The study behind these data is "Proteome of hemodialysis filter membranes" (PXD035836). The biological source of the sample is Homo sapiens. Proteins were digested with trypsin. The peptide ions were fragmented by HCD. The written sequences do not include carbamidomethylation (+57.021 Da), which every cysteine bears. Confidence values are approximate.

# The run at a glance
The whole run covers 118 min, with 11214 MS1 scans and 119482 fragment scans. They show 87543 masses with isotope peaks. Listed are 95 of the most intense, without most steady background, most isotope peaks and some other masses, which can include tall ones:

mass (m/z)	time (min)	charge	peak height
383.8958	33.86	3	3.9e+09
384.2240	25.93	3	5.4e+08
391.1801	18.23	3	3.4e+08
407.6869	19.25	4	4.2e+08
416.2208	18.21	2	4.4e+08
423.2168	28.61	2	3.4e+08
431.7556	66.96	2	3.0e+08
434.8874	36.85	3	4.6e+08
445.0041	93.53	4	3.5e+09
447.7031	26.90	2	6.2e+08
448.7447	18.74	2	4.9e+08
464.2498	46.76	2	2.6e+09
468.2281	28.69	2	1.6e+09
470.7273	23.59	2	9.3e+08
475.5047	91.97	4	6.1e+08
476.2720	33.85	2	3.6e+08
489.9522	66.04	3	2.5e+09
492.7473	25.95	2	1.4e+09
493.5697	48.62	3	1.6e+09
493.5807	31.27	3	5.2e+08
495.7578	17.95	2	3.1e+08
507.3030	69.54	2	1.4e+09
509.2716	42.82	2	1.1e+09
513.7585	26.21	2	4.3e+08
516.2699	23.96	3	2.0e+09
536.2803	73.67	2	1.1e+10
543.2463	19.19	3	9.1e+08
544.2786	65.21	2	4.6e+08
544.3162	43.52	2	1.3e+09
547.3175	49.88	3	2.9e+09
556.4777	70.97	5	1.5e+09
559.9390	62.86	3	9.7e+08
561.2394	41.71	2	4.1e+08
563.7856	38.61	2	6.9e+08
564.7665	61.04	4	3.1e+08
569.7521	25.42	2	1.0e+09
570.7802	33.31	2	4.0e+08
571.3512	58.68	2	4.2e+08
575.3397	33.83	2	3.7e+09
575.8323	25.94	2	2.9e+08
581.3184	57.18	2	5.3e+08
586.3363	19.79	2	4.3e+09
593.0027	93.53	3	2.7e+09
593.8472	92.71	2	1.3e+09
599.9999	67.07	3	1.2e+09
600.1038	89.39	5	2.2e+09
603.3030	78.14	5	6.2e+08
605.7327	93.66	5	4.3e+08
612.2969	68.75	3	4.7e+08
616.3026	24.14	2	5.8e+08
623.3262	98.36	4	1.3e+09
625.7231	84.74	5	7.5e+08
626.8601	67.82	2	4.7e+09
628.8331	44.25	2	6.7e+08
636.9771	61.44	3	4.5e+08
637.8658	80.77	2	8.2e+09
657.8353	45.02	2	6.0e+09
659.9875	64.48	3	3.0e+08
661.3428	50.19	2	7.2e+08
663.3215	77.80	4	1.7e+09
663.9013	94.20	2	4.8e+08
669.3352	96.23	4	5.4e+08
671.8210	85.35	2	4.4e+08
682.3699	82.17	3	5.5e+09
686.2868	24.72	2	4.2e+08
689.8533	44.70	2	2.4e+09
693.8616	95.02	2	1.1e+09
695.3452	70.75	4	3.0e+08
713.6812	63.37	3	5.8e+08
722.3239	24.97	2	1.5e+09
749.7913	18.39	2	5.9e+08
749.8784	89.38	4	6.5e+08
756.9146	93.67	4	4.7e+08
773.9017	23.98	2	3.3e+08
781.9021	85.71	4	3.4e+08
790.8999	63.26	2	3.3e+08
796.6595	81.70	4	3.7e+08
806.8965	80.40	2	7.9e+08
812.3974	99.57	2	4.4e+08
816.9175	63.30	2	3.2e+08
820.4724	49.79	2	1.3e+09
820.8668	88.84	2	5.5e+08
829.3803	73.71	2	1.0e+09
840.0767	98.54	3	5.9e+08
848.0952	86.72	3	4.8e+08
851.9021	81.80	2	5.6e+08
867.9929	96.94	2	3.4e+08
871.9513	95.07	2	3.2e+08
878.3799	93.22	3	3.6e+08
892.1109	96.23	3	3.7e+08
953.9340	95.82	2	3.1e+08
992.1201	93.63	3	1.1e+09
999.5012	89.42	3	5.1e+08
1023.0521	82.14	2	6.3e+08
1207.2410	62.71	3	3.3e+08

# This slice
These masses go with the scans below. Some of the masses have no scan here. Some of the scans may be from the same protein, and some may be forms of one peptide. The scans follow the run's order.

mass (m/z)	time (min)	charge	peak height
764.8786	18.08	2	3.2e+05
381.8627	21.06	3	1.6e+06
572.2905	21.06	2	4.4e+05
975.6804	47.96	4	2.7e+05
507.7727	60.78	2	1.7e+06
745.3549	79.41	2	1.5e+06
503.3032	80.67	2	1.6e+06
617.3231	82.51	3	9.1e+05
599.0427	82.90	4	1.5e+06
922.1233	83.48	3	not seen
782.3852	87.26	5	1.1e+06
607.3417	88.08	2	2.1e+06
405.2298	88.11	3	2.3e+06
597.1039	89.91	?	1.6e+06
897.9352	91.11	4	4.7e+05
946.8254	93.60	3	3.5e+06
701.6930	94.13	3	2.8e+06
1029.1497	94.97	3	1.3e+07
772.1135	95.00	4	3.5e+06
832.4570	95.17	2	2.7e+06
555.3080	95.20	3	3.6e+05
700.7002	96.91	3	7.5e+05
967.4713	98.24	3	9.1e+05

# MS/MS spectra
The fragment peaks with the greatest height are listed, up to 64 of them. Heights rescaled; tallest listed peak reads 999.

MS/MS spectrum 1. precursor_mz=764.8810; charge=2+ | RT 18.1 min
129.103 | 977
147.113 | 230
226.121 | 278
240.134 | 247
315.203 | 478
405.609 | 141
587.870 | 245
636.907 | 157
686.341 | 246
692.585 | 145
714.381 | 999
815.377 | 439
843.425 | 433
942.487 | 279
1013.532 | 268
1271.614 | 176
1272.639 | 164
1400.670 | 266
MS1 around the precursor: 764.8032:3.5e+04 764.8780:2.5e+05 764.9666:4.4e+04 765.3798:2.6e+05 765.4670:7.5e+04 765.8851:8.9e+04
Interpreted peaks: y1 = 147.113 | y3 = 315.203 | y7 = 714.381 | y8 = 843.425 | y9 = 942.487 | y10 = 1013.532 | y12 = 1271.614 | y13 = 1400.670 | b6 = 686.341 | b7 = 815.377 | y1-H2O = 129.103 | b2-H2O = 240.134 | int(PQ) = 226.121
Possible sequences:
- KEEEAVEPQSSPAK - 0.99
From: Gastric inhibitory polypeptide (GIP, P09681)

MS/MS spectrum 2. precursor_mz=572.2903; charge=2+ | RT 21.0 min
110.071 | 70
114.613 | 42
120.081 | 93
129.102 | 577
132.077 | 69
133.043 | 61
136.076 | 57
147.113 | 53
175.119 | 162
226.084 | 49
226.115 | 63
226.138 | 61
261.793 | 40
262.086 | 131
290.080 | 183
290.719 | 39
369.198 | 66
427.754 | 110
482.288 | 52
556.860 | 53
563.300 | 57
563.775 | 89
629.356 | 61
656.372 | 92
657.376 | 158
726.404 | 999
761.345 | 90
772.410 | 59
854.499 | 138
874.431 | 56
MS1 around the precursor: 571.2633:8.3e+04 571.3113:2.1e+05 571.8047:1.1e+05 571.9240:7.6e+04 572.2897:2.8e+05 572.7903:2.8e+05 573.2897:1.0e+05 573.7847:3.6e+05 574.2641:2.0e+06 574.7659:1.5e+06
Interpreted peaks: y1 = 175.119 | y3 = 369.198 | y4 = 482.288 | y5 = 629.356 | y6 = 726.404 | y7 = 854.499 | y7^2 = 427.754 | b2 = 290.080 | a1 = 133.043 | a2 = 262.086 | precursor-NH3^2 = 563.775 | imm. H = 110.071 | imm. F = 120.081
Possible sequences:
- CEKPFLGHR - 0.99
From: LIM and senescent cell antigen-like-containing domain protein 1 (LIMS1, P48059) (or a close relative)

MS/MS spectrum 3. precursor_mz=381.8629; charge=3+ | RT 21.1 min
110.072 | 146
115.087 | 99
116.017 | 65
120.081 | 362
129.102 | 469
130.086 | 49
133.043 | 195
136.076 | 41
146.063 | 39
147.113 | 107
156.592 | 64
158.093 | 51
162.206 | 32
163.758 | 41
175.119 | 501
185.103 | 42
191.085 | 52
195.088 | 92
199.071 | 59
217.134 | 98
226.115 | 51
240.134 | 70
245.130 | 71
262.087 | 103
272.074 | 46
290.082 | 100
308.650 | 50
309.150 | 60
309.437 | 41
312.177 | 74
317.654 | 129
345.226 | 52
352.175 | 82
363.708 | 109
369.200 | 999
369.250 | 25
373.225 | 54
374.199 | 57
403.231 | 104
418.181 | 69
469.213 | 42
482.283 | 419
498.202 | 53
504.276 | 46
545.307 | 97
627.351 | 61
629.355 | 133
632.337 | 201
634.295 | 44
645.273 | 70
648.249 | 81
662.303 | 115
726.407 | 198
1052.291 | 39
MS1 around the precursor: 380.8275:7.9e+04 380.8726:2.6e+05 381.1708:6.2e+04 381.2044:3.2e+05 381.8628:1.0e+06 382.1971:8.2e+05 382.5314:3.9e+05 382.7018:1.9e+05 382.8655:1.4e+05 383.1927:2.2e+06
The same neutral mass as scan 2, at another charge and at about the same time. The peaks in common include that scan's b2, y1, y3, y4, y5 and y6.
Interpreted peaks: y1 = 175.119 | y2 = 312.177 | y2^2 = 156.592 | y3 = 369.200 | y3^2 = 185.103 | y4 = 482.283 | y5 = 629.355 | y6 = 726.407 | y6^2 = 363.708 | b2 = 290.082 | b3 = 418.181 | b5 = 662.303 | y1-NH3 = 158.093 | y3-NH3 = 352.175 | b2-H2O = 272.074 | b4-NH3 = 498.202 | b5-NH3 = 645.273 | a1 = 133.043 | a2 = 262.087 | int(GH) = 195.088 | int(PF-CO) = 217.134 | int(PF) = 245.130 | int(KPF) = 373.225 | imm. H = 110.072 | imm. F = 120.081
Possible sequences:
- CEKPFLGHR - 0.99
From: LIM and senescent cell antigen-like-containing domain protein 1 (LIMS1, P48059) (or a close relative)

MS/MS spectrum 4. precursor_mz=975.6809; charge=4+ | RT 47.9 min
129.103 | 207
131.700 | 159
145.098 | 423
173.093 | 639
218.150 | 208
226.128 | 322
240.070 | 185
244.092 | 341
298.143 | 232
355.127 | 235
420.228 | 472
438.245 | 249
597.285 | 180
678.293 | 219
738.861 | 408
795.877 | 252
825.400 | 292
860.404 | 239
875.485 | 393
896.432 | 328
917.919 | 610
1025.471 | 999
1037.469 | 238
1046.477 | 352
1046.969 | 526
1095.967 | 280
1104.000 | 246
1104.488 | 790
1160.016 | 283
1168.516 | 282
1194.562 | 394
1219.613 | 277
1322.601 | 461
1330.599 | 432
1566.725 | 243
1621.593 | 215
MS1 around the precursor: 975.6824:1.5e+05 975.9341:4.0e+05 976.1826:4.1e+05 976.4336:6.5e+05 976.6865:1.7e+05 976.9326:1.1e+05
Interpreted peaks: y2 = 218.150 | y4 = 420.228 | y8 = 875.485 | y8^2 = 438.245 | y12 = 1219.613 | y15^2 = 738.861 | y16^2 = 795.877 | y17^2 = 860.404 | y18^2 = 917.919 | y20^2 = 1046.477 | y21^2 = 1104.000 | y31^3 = 1104.488 | b2 = 173.093 | b8 = 825.400 | b9 = 896.432 | b10 = 1025.471 | b12^2 = 597.285 | b13 = 1322.601 | y1-H2O = 129.103 | y20-H2O^2 = 1037.469 | a2 = 145.098 | int(EN) = 244.092 | int(AEP) = 298.143
Possible sequences:
- TAMSTPHVAEPAENEQDEQDENGAEASADLRADAMAK - 0.90
From: Moesin (MSN, P26038)

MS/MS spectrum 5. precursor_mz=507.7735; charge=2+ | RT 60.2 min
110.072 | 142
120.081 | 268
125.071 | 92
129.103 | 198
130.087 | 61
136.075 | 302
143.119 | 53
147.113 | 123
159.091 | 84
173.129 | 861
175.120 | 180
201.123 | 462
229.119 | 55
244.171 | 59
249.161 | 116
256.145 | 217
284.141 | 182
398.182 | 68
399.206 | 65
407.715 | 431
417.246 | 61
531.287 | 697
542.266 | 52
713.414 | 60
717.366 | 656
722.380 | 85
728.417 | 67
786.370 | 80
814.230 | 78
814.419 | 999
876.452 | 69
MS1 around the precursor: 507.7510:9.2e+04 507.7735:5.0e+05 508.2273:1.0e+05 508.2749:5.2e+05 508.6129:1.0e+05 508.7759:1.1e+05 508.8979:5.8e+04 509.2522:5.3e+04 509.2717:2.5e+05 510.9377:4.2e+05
Interpreted peaks: y1 = 175.120 | y4 = 531.287 | y5 = 717.366 | y6 = 814.419 | y6^2 = 407.715 | b2 = 201.123 | a2 = 173.129 | int(PW-CO) = 256.145 | int(PW) = 284.141 | imm. W = 159.091
Possible sequences:
- TVPWLENR - 0.45
- SIPWNLER - 0.30

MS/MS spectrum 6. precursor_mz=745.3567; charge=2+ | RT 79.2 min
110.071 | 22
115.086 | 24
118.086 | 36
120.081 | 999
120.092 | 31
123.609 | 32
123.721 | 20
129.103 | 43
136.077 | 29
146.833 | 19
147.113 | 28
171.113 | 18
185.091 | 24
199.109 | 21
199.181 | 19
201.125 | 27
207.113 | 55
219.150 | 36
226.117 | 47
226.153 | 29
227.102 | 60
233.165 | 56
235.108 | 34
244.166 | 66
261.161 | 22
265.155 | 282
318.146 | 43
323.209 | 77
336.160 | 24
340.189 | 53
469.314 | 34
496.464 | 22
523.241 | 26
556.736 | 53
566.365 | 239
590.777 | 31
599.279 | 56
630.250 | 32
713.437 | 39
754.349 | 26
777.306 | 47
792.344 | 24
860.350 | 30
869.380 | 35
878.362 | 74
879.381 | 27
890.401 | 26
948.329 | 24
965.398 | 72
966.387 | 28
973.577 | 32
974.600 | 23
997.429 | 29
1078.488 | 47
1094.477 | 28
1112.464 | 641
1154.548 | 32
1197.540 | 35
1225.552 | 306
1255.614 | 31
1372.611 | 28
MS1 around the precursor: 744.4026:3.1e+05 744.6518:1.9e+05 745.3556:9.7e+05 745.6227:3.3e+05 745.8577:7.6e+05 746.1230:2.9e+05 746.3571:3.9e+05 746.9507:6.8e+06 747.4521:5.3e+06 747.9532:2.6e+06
Interpreted peaks: y1 = 118.086 | y2 = 265.155 | y9 = 1154.548 | b2 = 235.108 | b3 = 336.160 | b6 = 754.349 | b7 = 869.380 | b8 = 997.429 | b9 = 1112.464 | b9^2 = 556.736 | b10 = 1225.552 | b11 = 1372.611 | b3-H2O = 318.146 | a2 = 207.113 | int(LF-CO) = 233.165 | int(LF) = 261.161 | imm. F = 120.081
Possible sequences:
- FSTFDRDQDLFV - 0.99
From: Microfibril-associated glycoprotein 4 (MFAP4, P55083)

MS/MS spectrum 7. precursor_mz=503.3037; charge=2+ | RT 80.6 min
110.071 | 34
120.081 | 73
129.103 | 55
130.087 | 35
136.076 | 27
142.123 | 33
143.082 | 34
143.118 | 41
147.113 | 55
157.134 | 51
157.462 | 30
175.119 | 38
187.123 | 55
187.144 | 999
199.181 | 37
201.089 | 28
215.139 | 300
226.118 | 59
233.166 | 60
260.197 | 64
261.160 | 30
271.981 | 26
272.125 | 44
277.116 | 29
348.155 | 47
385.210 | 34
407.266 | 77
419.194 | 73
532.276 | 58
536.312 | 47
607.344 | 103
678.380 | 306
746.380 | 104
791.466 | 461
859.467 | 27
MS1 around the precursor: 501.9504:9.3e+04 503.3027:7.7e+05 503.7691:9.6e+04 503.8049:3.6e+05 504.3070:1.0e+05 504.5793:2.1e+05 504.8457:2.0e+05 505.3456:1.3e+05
Interpreted peaks: y1 = 147.113 | y2 = 260.197 | y3 = 407.266 | y4 = 536.312 | y5 = 607.344 | y6 = 678.380 | y7 = 791.466 | b2 = 215.139 | y1-H2O = 129.103 | y1-NH3 = 130.087 | a2 = 187.144 | int(AA) = 143.082 | int(AE) = 201.089 | int(FL-CO) = 233.166 | int(FL) = 261.160 | int(AAE) = 272.125 | int(EF) = 277.116 | int(AEF) = 348.155 | int(LAAE) = 385.210 | int(AAEF) = 419.194 | imm. F = 120.081
Possible sequences:
- TLLAAEFLK - 0.99
From: T-complex protein 1 subunit eta (CCT7, Q99832)

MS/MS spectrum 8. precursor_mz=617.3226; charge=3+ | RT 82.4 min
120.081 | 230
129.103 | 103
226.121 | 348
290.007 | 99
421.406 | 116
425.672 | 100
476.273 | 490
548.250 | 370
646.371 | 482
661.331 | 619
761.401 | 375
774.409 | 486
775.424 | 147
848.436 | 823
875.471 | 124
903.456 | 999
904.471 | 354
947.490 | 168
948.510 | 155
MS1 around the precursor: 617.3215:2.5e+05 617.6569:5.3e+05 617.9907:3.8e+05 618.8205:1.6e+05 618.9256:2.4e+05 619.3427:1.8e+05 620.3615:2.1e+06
Interpreted peaks: y4 = 476.273 | y6 = 646.371 | y7 = 761.401 | y8 = 848.436 | y9 = 947.490 | b4 = 548.250 | b5 = 661.331 | b6 = 774.409 | b7 = 903.456 | imm. F = 120.081
Possible sequences:
- RFDEILEVSDGIMVAR - 0.99
From: Pyruvate kinase PKLR (PKLR, P30613)

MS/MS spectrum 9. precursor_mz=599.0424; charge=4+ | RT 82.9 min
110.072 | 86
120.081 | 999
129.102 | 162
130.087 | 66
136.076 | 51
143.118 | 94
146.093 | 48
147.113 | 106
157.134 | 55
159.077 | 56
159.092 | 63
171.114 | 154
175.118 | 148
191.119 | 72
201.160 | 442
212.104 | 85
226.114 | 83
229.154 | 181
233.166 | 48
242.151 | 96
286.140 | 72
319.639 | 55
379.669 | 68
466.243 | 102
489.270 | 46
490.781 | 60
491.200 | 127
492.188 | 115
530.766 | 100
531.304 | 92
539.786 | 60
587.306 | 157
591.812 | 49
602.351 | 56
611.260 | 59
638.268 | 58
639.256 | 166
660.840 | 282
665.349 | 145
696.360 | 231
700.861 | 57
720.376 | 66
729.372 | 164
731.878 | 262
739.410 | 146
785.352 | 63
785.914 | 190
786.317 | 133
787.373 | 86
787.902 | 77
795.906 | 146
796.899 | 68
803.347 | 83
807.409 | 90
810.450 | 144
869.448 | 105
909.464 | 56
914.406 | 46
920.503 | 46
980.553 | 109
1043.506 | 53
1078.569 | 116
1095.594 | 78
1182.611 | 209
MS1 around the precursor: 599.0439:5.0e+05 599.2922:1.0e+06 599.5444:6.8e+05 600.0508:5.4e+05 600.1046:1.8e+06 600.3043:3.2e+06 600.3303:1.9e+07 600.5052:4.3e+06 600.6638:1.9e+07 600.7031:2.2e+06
Interpreted peaks: y1 = 175.118 | y4 = 531.304 | y7^2 = 466.243 | y8^2 = 530.766 | y9^2 = 587.306 | y10^2 = 660.840 | y11^2 = 696.360 | y12^2 = 731.878 | y13^2 = 795.906 | y14^2 = 869.448 | b6 = 803.347 | y8-NH3 = 1043.506 | b4-H2O = 491.200 | b4-NH3 = 492.188 | b5-H2O = 638.268 | b5-NH3 = 639.256 | b5-H2O^2 = 319.639 | b6-NH3 = 786.317 | imm. H = 110.072 | imm. F = 120.081 | imm. W = 159.092
Possible sequences:
- QQDHFFQAAFLEERDAWVR - 0.99
From: Pleckstrin (PLEK, P08567)

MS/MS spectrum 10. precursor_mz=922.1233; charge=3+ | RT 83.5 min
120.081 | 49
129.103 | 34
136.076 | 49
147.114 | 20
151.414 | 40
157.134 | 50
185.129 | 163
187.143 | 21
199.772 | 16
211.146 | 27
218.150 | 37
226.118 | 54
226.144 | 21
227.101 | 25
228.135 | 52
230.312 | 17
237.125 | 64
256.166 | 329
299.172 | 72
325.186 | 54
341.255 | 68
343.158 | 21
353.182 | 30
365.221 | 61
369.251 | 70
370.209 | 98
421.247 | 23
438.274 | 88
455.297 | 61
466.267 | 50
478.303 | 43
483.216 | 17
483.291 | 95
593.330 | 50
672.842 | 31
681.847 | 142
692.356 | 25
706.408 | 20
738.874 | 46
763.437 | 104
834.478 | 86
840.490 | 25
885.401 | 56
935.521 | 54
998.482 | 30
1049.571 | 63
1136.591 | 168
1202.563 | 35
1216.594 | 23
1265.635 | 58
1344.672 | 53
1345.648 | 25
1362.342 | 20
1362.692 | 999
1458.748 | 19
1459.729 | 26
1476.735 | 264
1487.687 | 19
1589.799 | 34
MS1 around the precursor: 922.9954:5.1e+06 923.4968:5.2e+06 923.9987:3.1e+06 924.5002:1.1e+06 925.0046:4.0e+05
Interpreted peaks: y10 = 1136.591 | y11 = 1265.635 | y12 = 1362.692 | y12^2 = 681.847 | y14 = 1476.735 | y14^2 = 738.874 | y5-NH3 = 692.356 | y12-H2O = 1344.672 | y12-H2O^2 = 672.842 | imm. F = 120.081 | imm. Y = 136.076
Possible sequences:
- MGDHLTNLHRLGGPEAGLGEYLFE(-18.01)R - 0.20
- MGDHLTNLHRLGGPEAGLGE(-18.01)YLFER - 0.15
From: Ferritin light chain (FTL, P02792), if the peptide is right

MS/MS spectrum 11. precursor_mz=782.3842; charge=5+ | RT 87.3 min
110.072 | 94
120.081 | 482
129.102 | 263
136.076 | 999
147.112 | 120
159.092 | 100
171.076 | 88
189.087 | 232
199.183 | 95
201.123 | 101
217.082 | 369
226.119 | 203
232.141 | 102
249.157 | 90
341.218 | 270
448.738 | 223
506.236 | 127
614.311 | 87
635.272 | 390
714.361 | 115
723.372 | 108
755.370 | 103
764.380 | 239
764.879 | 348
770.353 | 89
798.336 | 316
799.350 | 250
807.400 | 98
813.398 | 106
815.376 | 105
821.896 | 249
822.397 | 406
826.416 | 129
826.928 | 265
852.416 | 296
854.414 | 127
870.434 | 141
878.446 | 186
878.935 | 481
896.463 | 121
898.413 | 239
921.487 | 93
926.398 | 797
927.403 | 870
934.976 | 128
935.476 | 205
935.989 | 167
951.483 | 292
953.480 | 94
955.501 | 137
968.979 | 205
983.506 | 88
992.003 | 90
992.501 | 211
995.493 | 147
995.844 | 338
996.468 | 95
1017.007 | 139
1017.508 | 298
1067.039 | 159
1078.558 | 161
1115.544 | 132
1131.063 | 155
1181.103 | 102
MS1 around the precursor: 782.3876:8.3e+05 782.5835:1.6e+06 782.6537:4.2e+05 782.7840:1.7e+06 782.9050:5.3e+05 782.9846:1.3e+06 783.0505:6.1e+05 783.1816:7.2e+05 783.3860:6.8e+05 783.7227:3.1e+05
Interpreted peaks: y2 = 232.141 | y7 = 896.463 | y7^2 = 448.738 | y13^2 = 764.380 | y14^2 = 821.896 | y15^2 = 878.446 | y16^2 = 934.976 | b4 = 506.236 | b5 = 635.272 | b6 = 798.336 | b7 = 926.398 | y13-H2O^2 = 755.370 | imm. H = 110.072 | imm. Y = 136.076 | y13^2 iso1 = 764.879 | y14^2 iso1 = 822.397 | b7 iso1 = 927.403 | y16^2 iso1 = 935.476
Possible sequences:
- YRADEYQPPDGGSLVEVYLLDTSIQSDHREIEGR - 0.90
From: Proprotein convertase subtilisin/kexin type 9 (PCSK9, Q8NBP7)

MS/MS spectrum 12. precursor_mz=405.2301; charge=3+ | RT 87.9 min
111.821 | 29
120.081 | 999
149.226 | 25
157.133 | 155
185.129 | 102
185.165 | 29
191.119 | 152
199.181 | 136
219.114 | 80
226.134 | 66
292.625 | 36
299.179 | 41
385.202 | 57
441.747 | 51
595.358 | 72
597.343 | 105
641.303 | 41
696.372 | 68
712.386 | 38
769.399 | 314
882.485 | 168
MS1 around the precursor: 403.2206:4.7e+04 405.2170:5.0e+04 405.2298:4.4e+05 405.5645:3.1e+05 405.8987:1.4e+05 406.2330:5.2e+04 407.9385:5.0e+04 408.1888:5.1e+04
Interpreted peaks: y4 = 597.343 | y4^2 = 299.179 | y5 = 712.386 | y6 = 769.399 | y6^2 = 385.202 | y7 = 882.485 | y7^2 = 441.747 | b2 = 219.114 | a2 = 191.119 | int(AL-CO) = 157.133 | int(AL) = 185.129 | imm. F = 120.081
Possible sequences:
- FALLGDFFRK - 0.99
From: Cathelicidin antimicrobial peptide (CAMP, P49913)

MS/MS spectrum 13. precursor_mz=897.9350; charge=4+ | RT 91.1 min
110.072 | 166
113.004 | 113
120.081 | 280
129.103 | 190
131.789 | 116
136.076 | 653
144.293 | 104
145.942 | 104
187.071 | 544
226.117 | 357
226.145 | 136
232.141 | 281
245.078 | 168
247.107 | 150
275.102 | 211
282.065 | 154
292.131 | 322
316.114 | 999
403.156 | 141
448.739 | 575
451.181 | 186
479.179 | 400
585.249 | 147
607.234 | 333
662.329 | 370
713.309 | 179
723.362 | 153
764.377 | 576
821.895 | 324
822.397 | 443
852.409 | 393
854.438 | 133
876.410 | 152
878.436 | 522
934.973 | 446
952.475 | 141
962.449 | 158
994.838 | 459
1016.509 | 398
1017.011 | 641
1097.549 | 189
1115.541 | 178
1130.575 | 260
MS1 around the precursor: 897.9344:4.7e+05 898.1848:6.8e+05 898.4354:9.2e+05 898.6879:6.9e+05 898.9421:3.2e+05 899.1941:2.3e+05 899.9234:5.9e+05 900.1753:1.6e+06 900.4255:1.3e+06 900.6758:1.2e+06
Relative to scan 11, the neutral mass is about 319.17 Da lighter. The peaks in common include that scan's y2, y7^2, y13^2, y14^2, y15^2 and y16^2. Shifted by that mass: that scan's b7 to 607.234 (b5 here).
Interpreted peaks: y2 = 232.141 | y7^2 = 448.739 | y13^2 = 764.377 | y14^2 = 821.895 | y15^2 = 878.436 | y16^2 = 934.973 | y17^2 = 1016.509 | y19^2 = 1130.575 | y27^3 = 994.838 | b2 = 187.071 | b3 = 316.114 | b4 = 479.179 | b5 = 607.234 | a4 = 451.181 | int(DE) = 245.078 | int(YQ) = 292.131 | imm. H = 110.072 | imm. Y = 136.076 | y14^2 iso1 = 822.397 | y17^2 iso1 = 1017.011
Possible sequences:
- ADEYQPPDGGSLVEVYLLDTSIQSDHREIEGR - 0.90
From: Proprotein convertase subtilisin/kexin type 9 (PCSK9, Q8NBP7)

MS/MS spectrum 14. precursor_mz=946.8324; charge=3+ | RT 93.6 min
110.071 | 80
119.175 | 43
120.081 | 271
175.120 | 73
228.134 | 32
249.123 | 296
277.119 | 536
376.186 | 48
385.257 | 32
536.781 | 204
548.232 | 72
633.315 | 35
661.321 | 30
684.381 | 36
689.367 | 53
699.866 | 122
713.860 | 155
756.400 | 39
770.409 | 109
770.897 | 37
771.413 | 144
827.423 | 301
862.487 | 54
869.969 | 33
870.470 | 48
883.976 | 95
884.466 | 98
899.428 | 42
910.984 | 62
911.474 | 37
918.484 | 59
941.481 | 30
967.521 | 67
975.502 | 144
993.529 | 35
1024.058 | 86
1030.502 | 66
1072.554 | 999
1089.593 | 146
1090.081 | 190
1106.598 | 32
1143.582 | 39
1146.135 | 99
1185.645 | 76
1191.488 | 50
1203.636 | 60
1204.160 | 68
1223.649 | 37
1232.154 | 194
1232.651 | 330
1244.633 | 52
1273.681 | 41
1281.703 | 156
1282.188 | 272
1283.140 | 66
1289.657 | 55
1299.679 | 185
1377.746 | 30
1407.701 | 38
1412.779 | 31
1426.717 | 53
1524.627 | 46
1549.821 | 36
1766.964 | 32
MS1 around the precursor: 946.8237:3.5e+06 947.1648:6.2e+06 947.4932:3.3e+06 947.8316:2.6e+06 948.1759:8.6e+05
Interpreted peaks: y1 = 175.120 | y3 = 385.257 | y6 = 684.381 | y7 = 771.413 | y8 = 918.484 | y9 = 975.502 | y10 = 1072.554 | y10^2 = 536.781 | y11 = 1185.645 | y12 = 1299.679 | y13 = 1412.779 | y14 = 1549.821 | y16^2 = 910.984 | y17^2 = 967.521 | y18^2 = 1024.058 | y19^2 = 1089.593 | y20^2 = 1146.135 | y21^2 = 1203.636 | y22^2 = 1232.154 | y23^2 = 1281.703 | b2 = 277.119 | b3 = 376.186 | b5 = 548.232 | b6 = 661.321 | b11 = 1289.657 | b12 = 1426.717 | b12^2 = 713.860 | b13^2 = 770.409 | b14^2 = 827.423 | b15^2 = 883.976 | y22-NH3^2 = 1223.649 | a2 = 249.123 | int(IN) = 228.134 | imm. H = 110.071 | imm. F = 120.081 | y22^2 iso1 = 1232.651
Possible sequences:
- FEVGDIMLIRDHINLPGFSGQNPLR - 0.99
From: Purine nucleoside phosphorylase (PNP, P00491)
Probable second peptide in the scan: LVSWYTLMEGQEPIAR, 2+, precursor 946.99. Ions: y9 = 1030.502 | y10 = 1143.582 | y11 = 1244.633 | y12 = 1407.701

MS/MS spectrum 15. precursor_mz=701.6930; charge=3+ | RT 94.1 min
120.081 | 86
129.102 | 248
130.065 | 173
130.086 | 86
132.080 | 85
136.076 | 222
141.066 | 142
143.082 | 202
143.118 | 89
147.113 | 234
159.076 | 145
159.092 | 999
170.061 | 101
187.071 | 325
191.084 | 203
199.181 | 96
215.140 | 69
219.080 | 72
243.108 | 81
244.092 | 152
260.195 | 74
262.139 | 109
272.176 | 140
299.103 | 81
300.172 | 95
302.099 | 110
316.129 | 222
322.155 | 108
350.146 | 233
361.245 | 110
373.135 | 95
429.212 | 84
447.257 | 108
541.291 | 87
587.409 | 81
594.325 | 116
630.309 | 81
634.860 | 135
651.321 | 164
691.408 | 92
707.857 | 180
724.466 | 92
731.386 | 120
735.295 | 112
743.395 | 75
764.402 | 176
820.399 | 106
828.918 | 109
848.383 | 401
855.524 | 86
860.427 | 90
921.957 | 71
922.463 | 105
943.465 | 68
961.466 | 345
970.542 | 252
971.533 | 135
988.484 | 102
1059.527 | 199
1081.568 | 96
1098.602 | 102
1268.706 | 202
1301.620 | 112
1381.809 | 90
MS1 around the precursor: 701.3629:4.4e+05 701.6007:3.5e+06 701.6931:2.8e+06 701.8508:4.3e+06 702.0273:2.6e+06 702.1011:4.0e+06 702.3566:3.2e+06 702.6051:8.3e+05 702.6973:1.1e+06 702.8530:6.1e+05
Interpreted peaks: y1 = 147.113 | y2 = 260.195 | y3 = 361.245 | y5 = 587.409 | y6 = 724.466 | y7 = 855.524 | y8 = 970.542 | y9 = 1098.602 | y11 = 1268.706 | y11^2 = 634.860 | y12 = 1381.809 | y12^2 = 691.408 | b2 = 187.071 | b3 = 244.092 | b4 = 373.135 | y1-H2O = 129.102 | y1-NH3 = 130.086 | y9-NH3 = 1081.568 | y9-NH3^2 = 541.291 | a2 = 159.076 | int(DGE) = 302.099 | imm. Y = 136.076 | imm. W = 159.092
Possible sequences:
- ADGEYWLGLQN(+0.98)MHLLTLK - 0.98
From: Microfibril-associated glycoprotein 4 (MFAP4, P55083)

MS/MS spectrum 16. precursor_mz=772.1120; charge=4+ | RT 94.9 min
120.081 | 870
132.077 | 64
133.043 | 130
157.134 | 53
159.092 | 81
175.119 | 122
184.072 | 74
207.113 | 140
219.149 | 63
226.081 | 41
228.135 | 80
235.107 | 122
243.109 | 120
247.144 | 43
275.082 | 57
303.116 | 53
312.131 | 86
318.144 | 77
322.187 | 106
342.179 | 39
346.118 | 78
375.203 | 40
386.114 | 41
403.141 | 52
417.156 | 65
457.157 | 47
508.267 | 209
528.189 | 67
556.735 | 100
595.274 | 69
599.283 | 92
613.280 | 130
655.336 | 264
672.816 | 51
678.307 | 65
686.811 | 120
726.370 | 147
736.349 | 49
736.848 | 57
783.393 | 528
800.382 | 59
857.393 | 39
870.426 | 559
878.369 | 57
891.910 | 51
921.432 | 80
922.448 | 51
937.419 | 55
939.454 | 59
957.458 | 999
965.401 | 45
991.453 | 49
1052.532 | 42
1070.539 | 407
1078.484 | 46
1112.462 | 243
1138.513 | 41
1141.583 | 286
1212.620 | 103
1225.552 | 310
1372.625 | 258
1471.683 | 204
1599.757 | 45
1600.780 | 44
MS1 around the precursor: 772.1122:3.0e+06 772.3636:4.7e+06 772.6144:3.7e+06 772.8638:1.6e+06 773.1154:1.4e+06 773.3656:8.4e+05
Against scan 6, the neutral mass is about 1595.72 Da heavier. The peaks in common include that scan's b2, b9, b9^2, b10 and b11.
Interpreted peaks: y1 = 175.119 | y2 = 322.187 | y3 = 508.267 | y4 = 655.336 | y5 = 726.370 | y6 = 783.393 | y7 = 870.426 | y8 = 957.458 | y9 = 1070.539 | y10 = 1141.583 | y11 = 1212.620 | b2 = 235.107 | b9 = 1112.462 | b9^2 = 556.735 | b10 = 1225.552 | b10^2 = 613.280 | b11 = 1372.625 | b11^2 = 686.811 | b12 = 1471.683 | b12^2 = 736.349 | b13 = 1599.757 | b13^2 = 800.382 | b14^2 = 857.393 | b15^2 = 937.419 | y8-H2O = 939.454 | y9-H2O = 1052.532 | y16-NH3^2 = 922.448 | b3-H2O = 318.144 | b11-NH3^2 = 678.307 | a2 = 207.113 | int(FV-CO) = 219.149 | int(VQ) = 228.135 | int(QN) = 243.109 | int(FV) = 247.144 | int(NC) = 275.082 | int(VQN) = 342.179 | int(NCA) = 346.118 | int(FVQ) = 375.203 | int(QNC) = 403.141 | int(NCAA) = 417.156 | imm. F = 120.081 | imm. C(cam) = 133.043 | imm. W = 159.092 | b12^2 iso1 = 736.848
Possible sequences:
- FSTFDRDQDLFVQNCAALSSGAFWFR - 0.99
From: Microfibril-associated glycoprotein 4 (MFAP4, P55083)

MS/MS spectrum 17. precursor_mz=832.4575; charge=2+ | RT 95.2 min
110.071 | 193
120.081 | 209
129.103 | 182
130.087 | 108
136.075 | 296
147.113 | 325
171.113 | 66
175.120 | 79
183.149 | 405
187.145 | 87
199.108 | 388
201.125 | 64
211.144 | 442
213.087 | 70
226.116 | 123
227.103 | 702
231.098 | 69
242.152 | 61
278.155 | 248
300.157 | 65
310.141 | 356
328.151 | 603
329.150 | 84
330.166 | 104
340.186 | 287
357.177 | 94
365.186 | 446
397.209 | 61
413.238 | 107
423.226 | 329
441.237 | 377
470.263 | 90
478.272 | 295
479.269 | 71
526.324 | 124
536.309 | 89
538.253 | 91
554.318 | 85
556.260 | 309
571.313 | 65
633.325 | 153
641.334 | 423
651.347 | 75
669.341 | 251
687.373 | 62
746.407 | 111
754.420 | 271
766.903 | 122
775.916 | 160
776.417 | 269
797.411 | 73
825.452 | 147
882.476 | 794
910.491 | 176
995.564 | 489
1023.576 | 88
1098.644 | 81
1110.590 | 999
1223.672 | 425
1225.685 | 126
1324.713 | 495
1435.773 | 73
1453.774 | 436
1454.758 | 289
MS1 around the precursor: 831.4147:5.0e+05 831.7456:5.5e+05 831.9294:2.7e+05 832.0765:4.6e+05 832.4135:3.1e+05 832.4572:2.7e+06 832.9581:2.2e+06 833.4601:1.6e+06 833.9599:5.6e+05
Interpreted peaks: y1 = 147.113 | y2 = 278.155 | y3 = 365.186 | y4 = 478.272 | y5 = 641.334 | y6 = 754.420 | y7 = 825.452 | y7^2 = 413.238 | y8 = 882.476 | y9 = 995.564 | y10 = 1110.590 | y11 = 1223.672 | y12 = 1324.713 | y13 = 1453.774 | y14^2 = 775.916 | b2 = 211.144 | b3 = 340.186 | b4 = 441.237 | b5 = 554.318 | b6 = 669.341 | b9 = 910.491 | b10 = 1023.576 | y1-H2O = 129.103 | y1-NH3 = 130.087 | y13-H2O = 1435.773 | y14-H2O^2 = 766.903 | b4-H2O = 423.226 | b5-H2O = 536.309 | b6-H2O = 651.347 | a2 = 183.149 | a5 = 526.324 | int(LG) = 171.113 | int(PE-CO) = 199.108 | int(LS) = 201.125 | int(ET-H2O) = 213.087 | int(PE) = 227.103 | int(ET) = 231.098 | int(LGA) = 242.152 | int(PET-H2O) = 310.141 | int(PET) = 328.151 | int(TID) = 330.166 | int(DLGA) = 357.177 | int(PETID) = 556.260 | imm. Y = 136.075 | y14^2 iso1 = 776.417
Possible sequences:
- LPETIDLGALYLSMK - 0.99
From: Pleckstrin (PLEK, P08567)

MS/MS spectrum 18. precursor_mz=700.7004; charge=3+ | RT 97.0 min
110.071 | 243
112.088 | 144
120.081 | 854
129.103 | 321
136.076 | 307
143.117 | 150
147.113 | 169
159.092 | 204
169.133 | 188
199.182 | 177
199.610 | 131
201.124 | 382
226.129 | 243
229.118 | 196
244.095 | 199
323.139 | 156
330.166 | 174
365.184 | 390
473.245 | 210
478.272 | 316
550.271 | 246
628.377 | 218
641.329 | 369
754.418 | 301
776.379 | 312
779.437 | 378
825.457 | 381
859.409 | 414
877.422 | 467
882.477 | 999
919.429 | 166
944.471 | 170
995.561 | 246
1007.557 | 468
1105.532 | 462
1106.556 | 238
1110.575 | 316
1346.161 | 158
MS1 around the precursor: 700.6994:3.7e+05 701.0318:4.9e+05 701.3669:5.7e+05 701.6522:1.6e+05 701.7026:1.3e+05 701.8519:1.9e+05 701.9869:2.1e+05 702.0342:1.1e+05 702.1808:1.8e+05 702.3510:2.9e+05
Relative to scan 17, this peptide measures about 436.18 Da heavier. Shared peaks include scan 17's y3, y4, y5, y6, y7, y8, y9 and y10. Moved by the same mass: scan 17's b3 to 776.379 (b6 here), b4 to 877.422 (b7 here), b6 to 1105.532 (b9 here).
Interpreted peaks: y1 = 147.113 | y3 = 365.184 | y4 = 478.272 | y5 = 641.329 | y6 = 754.418 | y7 = 825.457 | y8 = 882.477 | y9 = 995.561 | y10 = 1110.575 | b4 = 550.271 | b6 = 776.379 | b7 = 877.422 | b9 = 1105.532 | y1-H2O = 129.103 | b7-H3PO4 = 779.437 | b7-H2O = 859.409 | b9-H3PO4 = 1007.557 | int(LS) = 201.124 | int(ID) = 229.118 | int(TID) = 330.166 | imm. R-NH3 = 112.088 | imm. Y = 136.076
Possible sequences:
- S(+79.97)IRLPETIDLGALYLSMK - 0.80
From: Pleckstrin (PLEK, P08567), if the peptide is right

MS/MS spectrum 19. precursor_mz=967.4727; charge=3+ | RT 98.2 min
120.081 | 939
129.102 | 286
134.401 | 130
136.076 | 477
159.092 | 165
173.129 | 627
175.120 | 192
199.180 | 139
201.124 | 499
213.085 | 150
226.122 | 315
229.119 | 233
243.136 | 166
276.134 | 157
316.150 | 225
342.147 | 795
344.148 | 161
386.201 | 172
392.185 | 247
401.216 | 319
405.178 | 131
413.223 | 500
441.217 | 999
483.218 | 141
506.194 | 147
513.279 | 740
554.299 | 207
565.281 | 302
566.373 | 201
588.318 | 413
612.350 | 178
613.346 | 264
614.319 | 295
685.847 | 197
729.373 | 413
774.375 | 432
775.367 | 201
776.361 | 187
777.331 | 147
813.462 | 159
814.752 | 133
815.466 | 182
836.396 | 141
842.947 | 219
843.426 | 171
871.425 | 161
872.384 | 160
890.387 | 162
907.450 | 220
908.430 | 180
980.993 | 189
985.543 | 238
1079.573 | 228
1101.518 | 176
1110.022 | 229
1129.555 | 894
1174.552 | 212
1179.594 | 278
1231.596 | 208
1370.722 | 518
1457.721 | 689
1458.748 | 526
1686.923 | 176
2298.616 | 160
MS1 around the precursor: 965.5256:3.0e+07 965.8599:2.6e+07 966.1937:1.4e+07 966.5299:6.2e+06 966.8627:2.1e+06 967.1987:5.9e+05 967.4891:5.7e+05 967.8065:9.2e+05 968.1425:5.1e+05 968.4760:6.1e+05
Interpreted peaks: y1 = 175.120 | y3 = 401.216 | y6 = 774.375 | y11 = 1370.722 | y11^2 = 685.847 | y12 = 1457.721 | y12^2 = 729.373 | y14^2 = 842.947 | b3 = 342.147 | b4 = 441.217 | b5 = 554.299 | b19^2 = 1129.555 | a4 = 413.223 | int(EFQ) = 405.178 | imm. F = 120.081
Possible sequences:
- (-17.03)-QMVVLEEEFQNISPEELKMELPER - 0.90
From: Glia maturation factor gamma (GMFG, O60234)

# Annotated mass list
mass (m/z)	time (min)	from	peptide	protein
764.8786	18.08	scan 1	KEEEAVEPQSSPAK	GIP
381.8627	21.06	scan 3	CEKPFLGHR	LIMS1 (or a close relative)
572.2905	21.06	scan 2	CEKPFLGHR	LIMS1 (or a close relative)
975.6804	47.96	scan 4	TAMSTPHVAEPAENEQDEQDENGAEASADLRADAMAK	MSN
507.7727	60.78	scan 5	TVPWLENR (only a guess)	-
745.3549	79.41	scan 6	FSTFDRDQDLFV	MFAP4
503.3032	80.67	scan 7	TLLAAEFLK	CCT7
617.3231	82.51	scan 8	RFDEILEVSDGIMVAR	PKLR
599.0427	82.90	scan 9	QQDHFFQAAFLEERDAWVR	PLEK
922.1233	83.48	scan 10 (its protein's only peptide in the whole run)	MGDHLTNLHRLGGPEAGLGEYLFE(-18.01)R (only a guess)	FTL, if the peptide is right (rests on one peptide)
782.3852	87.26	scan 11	YRADEYQPPDGGSLVEVYLLDTSIQSDHREIEGR	PCSK9
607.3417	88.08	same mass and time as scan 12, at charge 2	FALLGDFFRK	CAMP
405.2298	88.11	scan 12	FALLGDFFRK	CAMP
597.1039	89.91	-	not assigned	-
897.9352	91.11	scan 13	ADEYQPPDGGSLVEVYLLDTSIQSDHREIEGR	PCSK9
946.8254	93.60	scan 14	FEVGDIMLIRDHINLPGFSGQNPLR	PNP
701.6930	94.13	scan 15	ADGEYWLGLQN(+0.98)MHLLTLK	MFAP4
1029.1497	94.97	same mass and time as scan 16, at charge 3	FSTFDRDQDLFVQNCAALSSGAFWFR	MFAP4
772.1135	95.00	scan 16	FSTFDRDQDLFVQNCAALSSGAFWFR	MFAP4
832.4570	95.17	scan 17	LPETIDLGALYLSMK	PLEK
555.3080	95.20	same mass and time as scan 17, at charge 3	LPETIDLGALYLSMK	PLEK
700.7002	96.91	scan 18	S(+79.97)IRLPETIDLGALYLSMK (uncertain)	PLEK, if the peptide is right
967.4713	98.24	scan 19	(-17.03)-QMVVLEEEFQNISPEELKMELPER	GMFG

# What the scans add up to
- Scans 6, 15 and 16: 3 peptides of Microfibril-associated glycoprotein 4 (MFAP4, P55083). These scans cover residues 106-123 and 185-210 of its 255 residues.
- Scans 9 and 17: 2 peptides of Pleckstrin (PLEK, P08567). These scans cover residues 76-94 and 120-134 of its 350 residues. Scan 18 may belong here too.
- Scans 11 and 13: 2 peptides of Proprotein convertase subtilisin/kexin type 9 (PCSK9, Q8NBP7). These scans cover residues 166-199 of its 692 residues.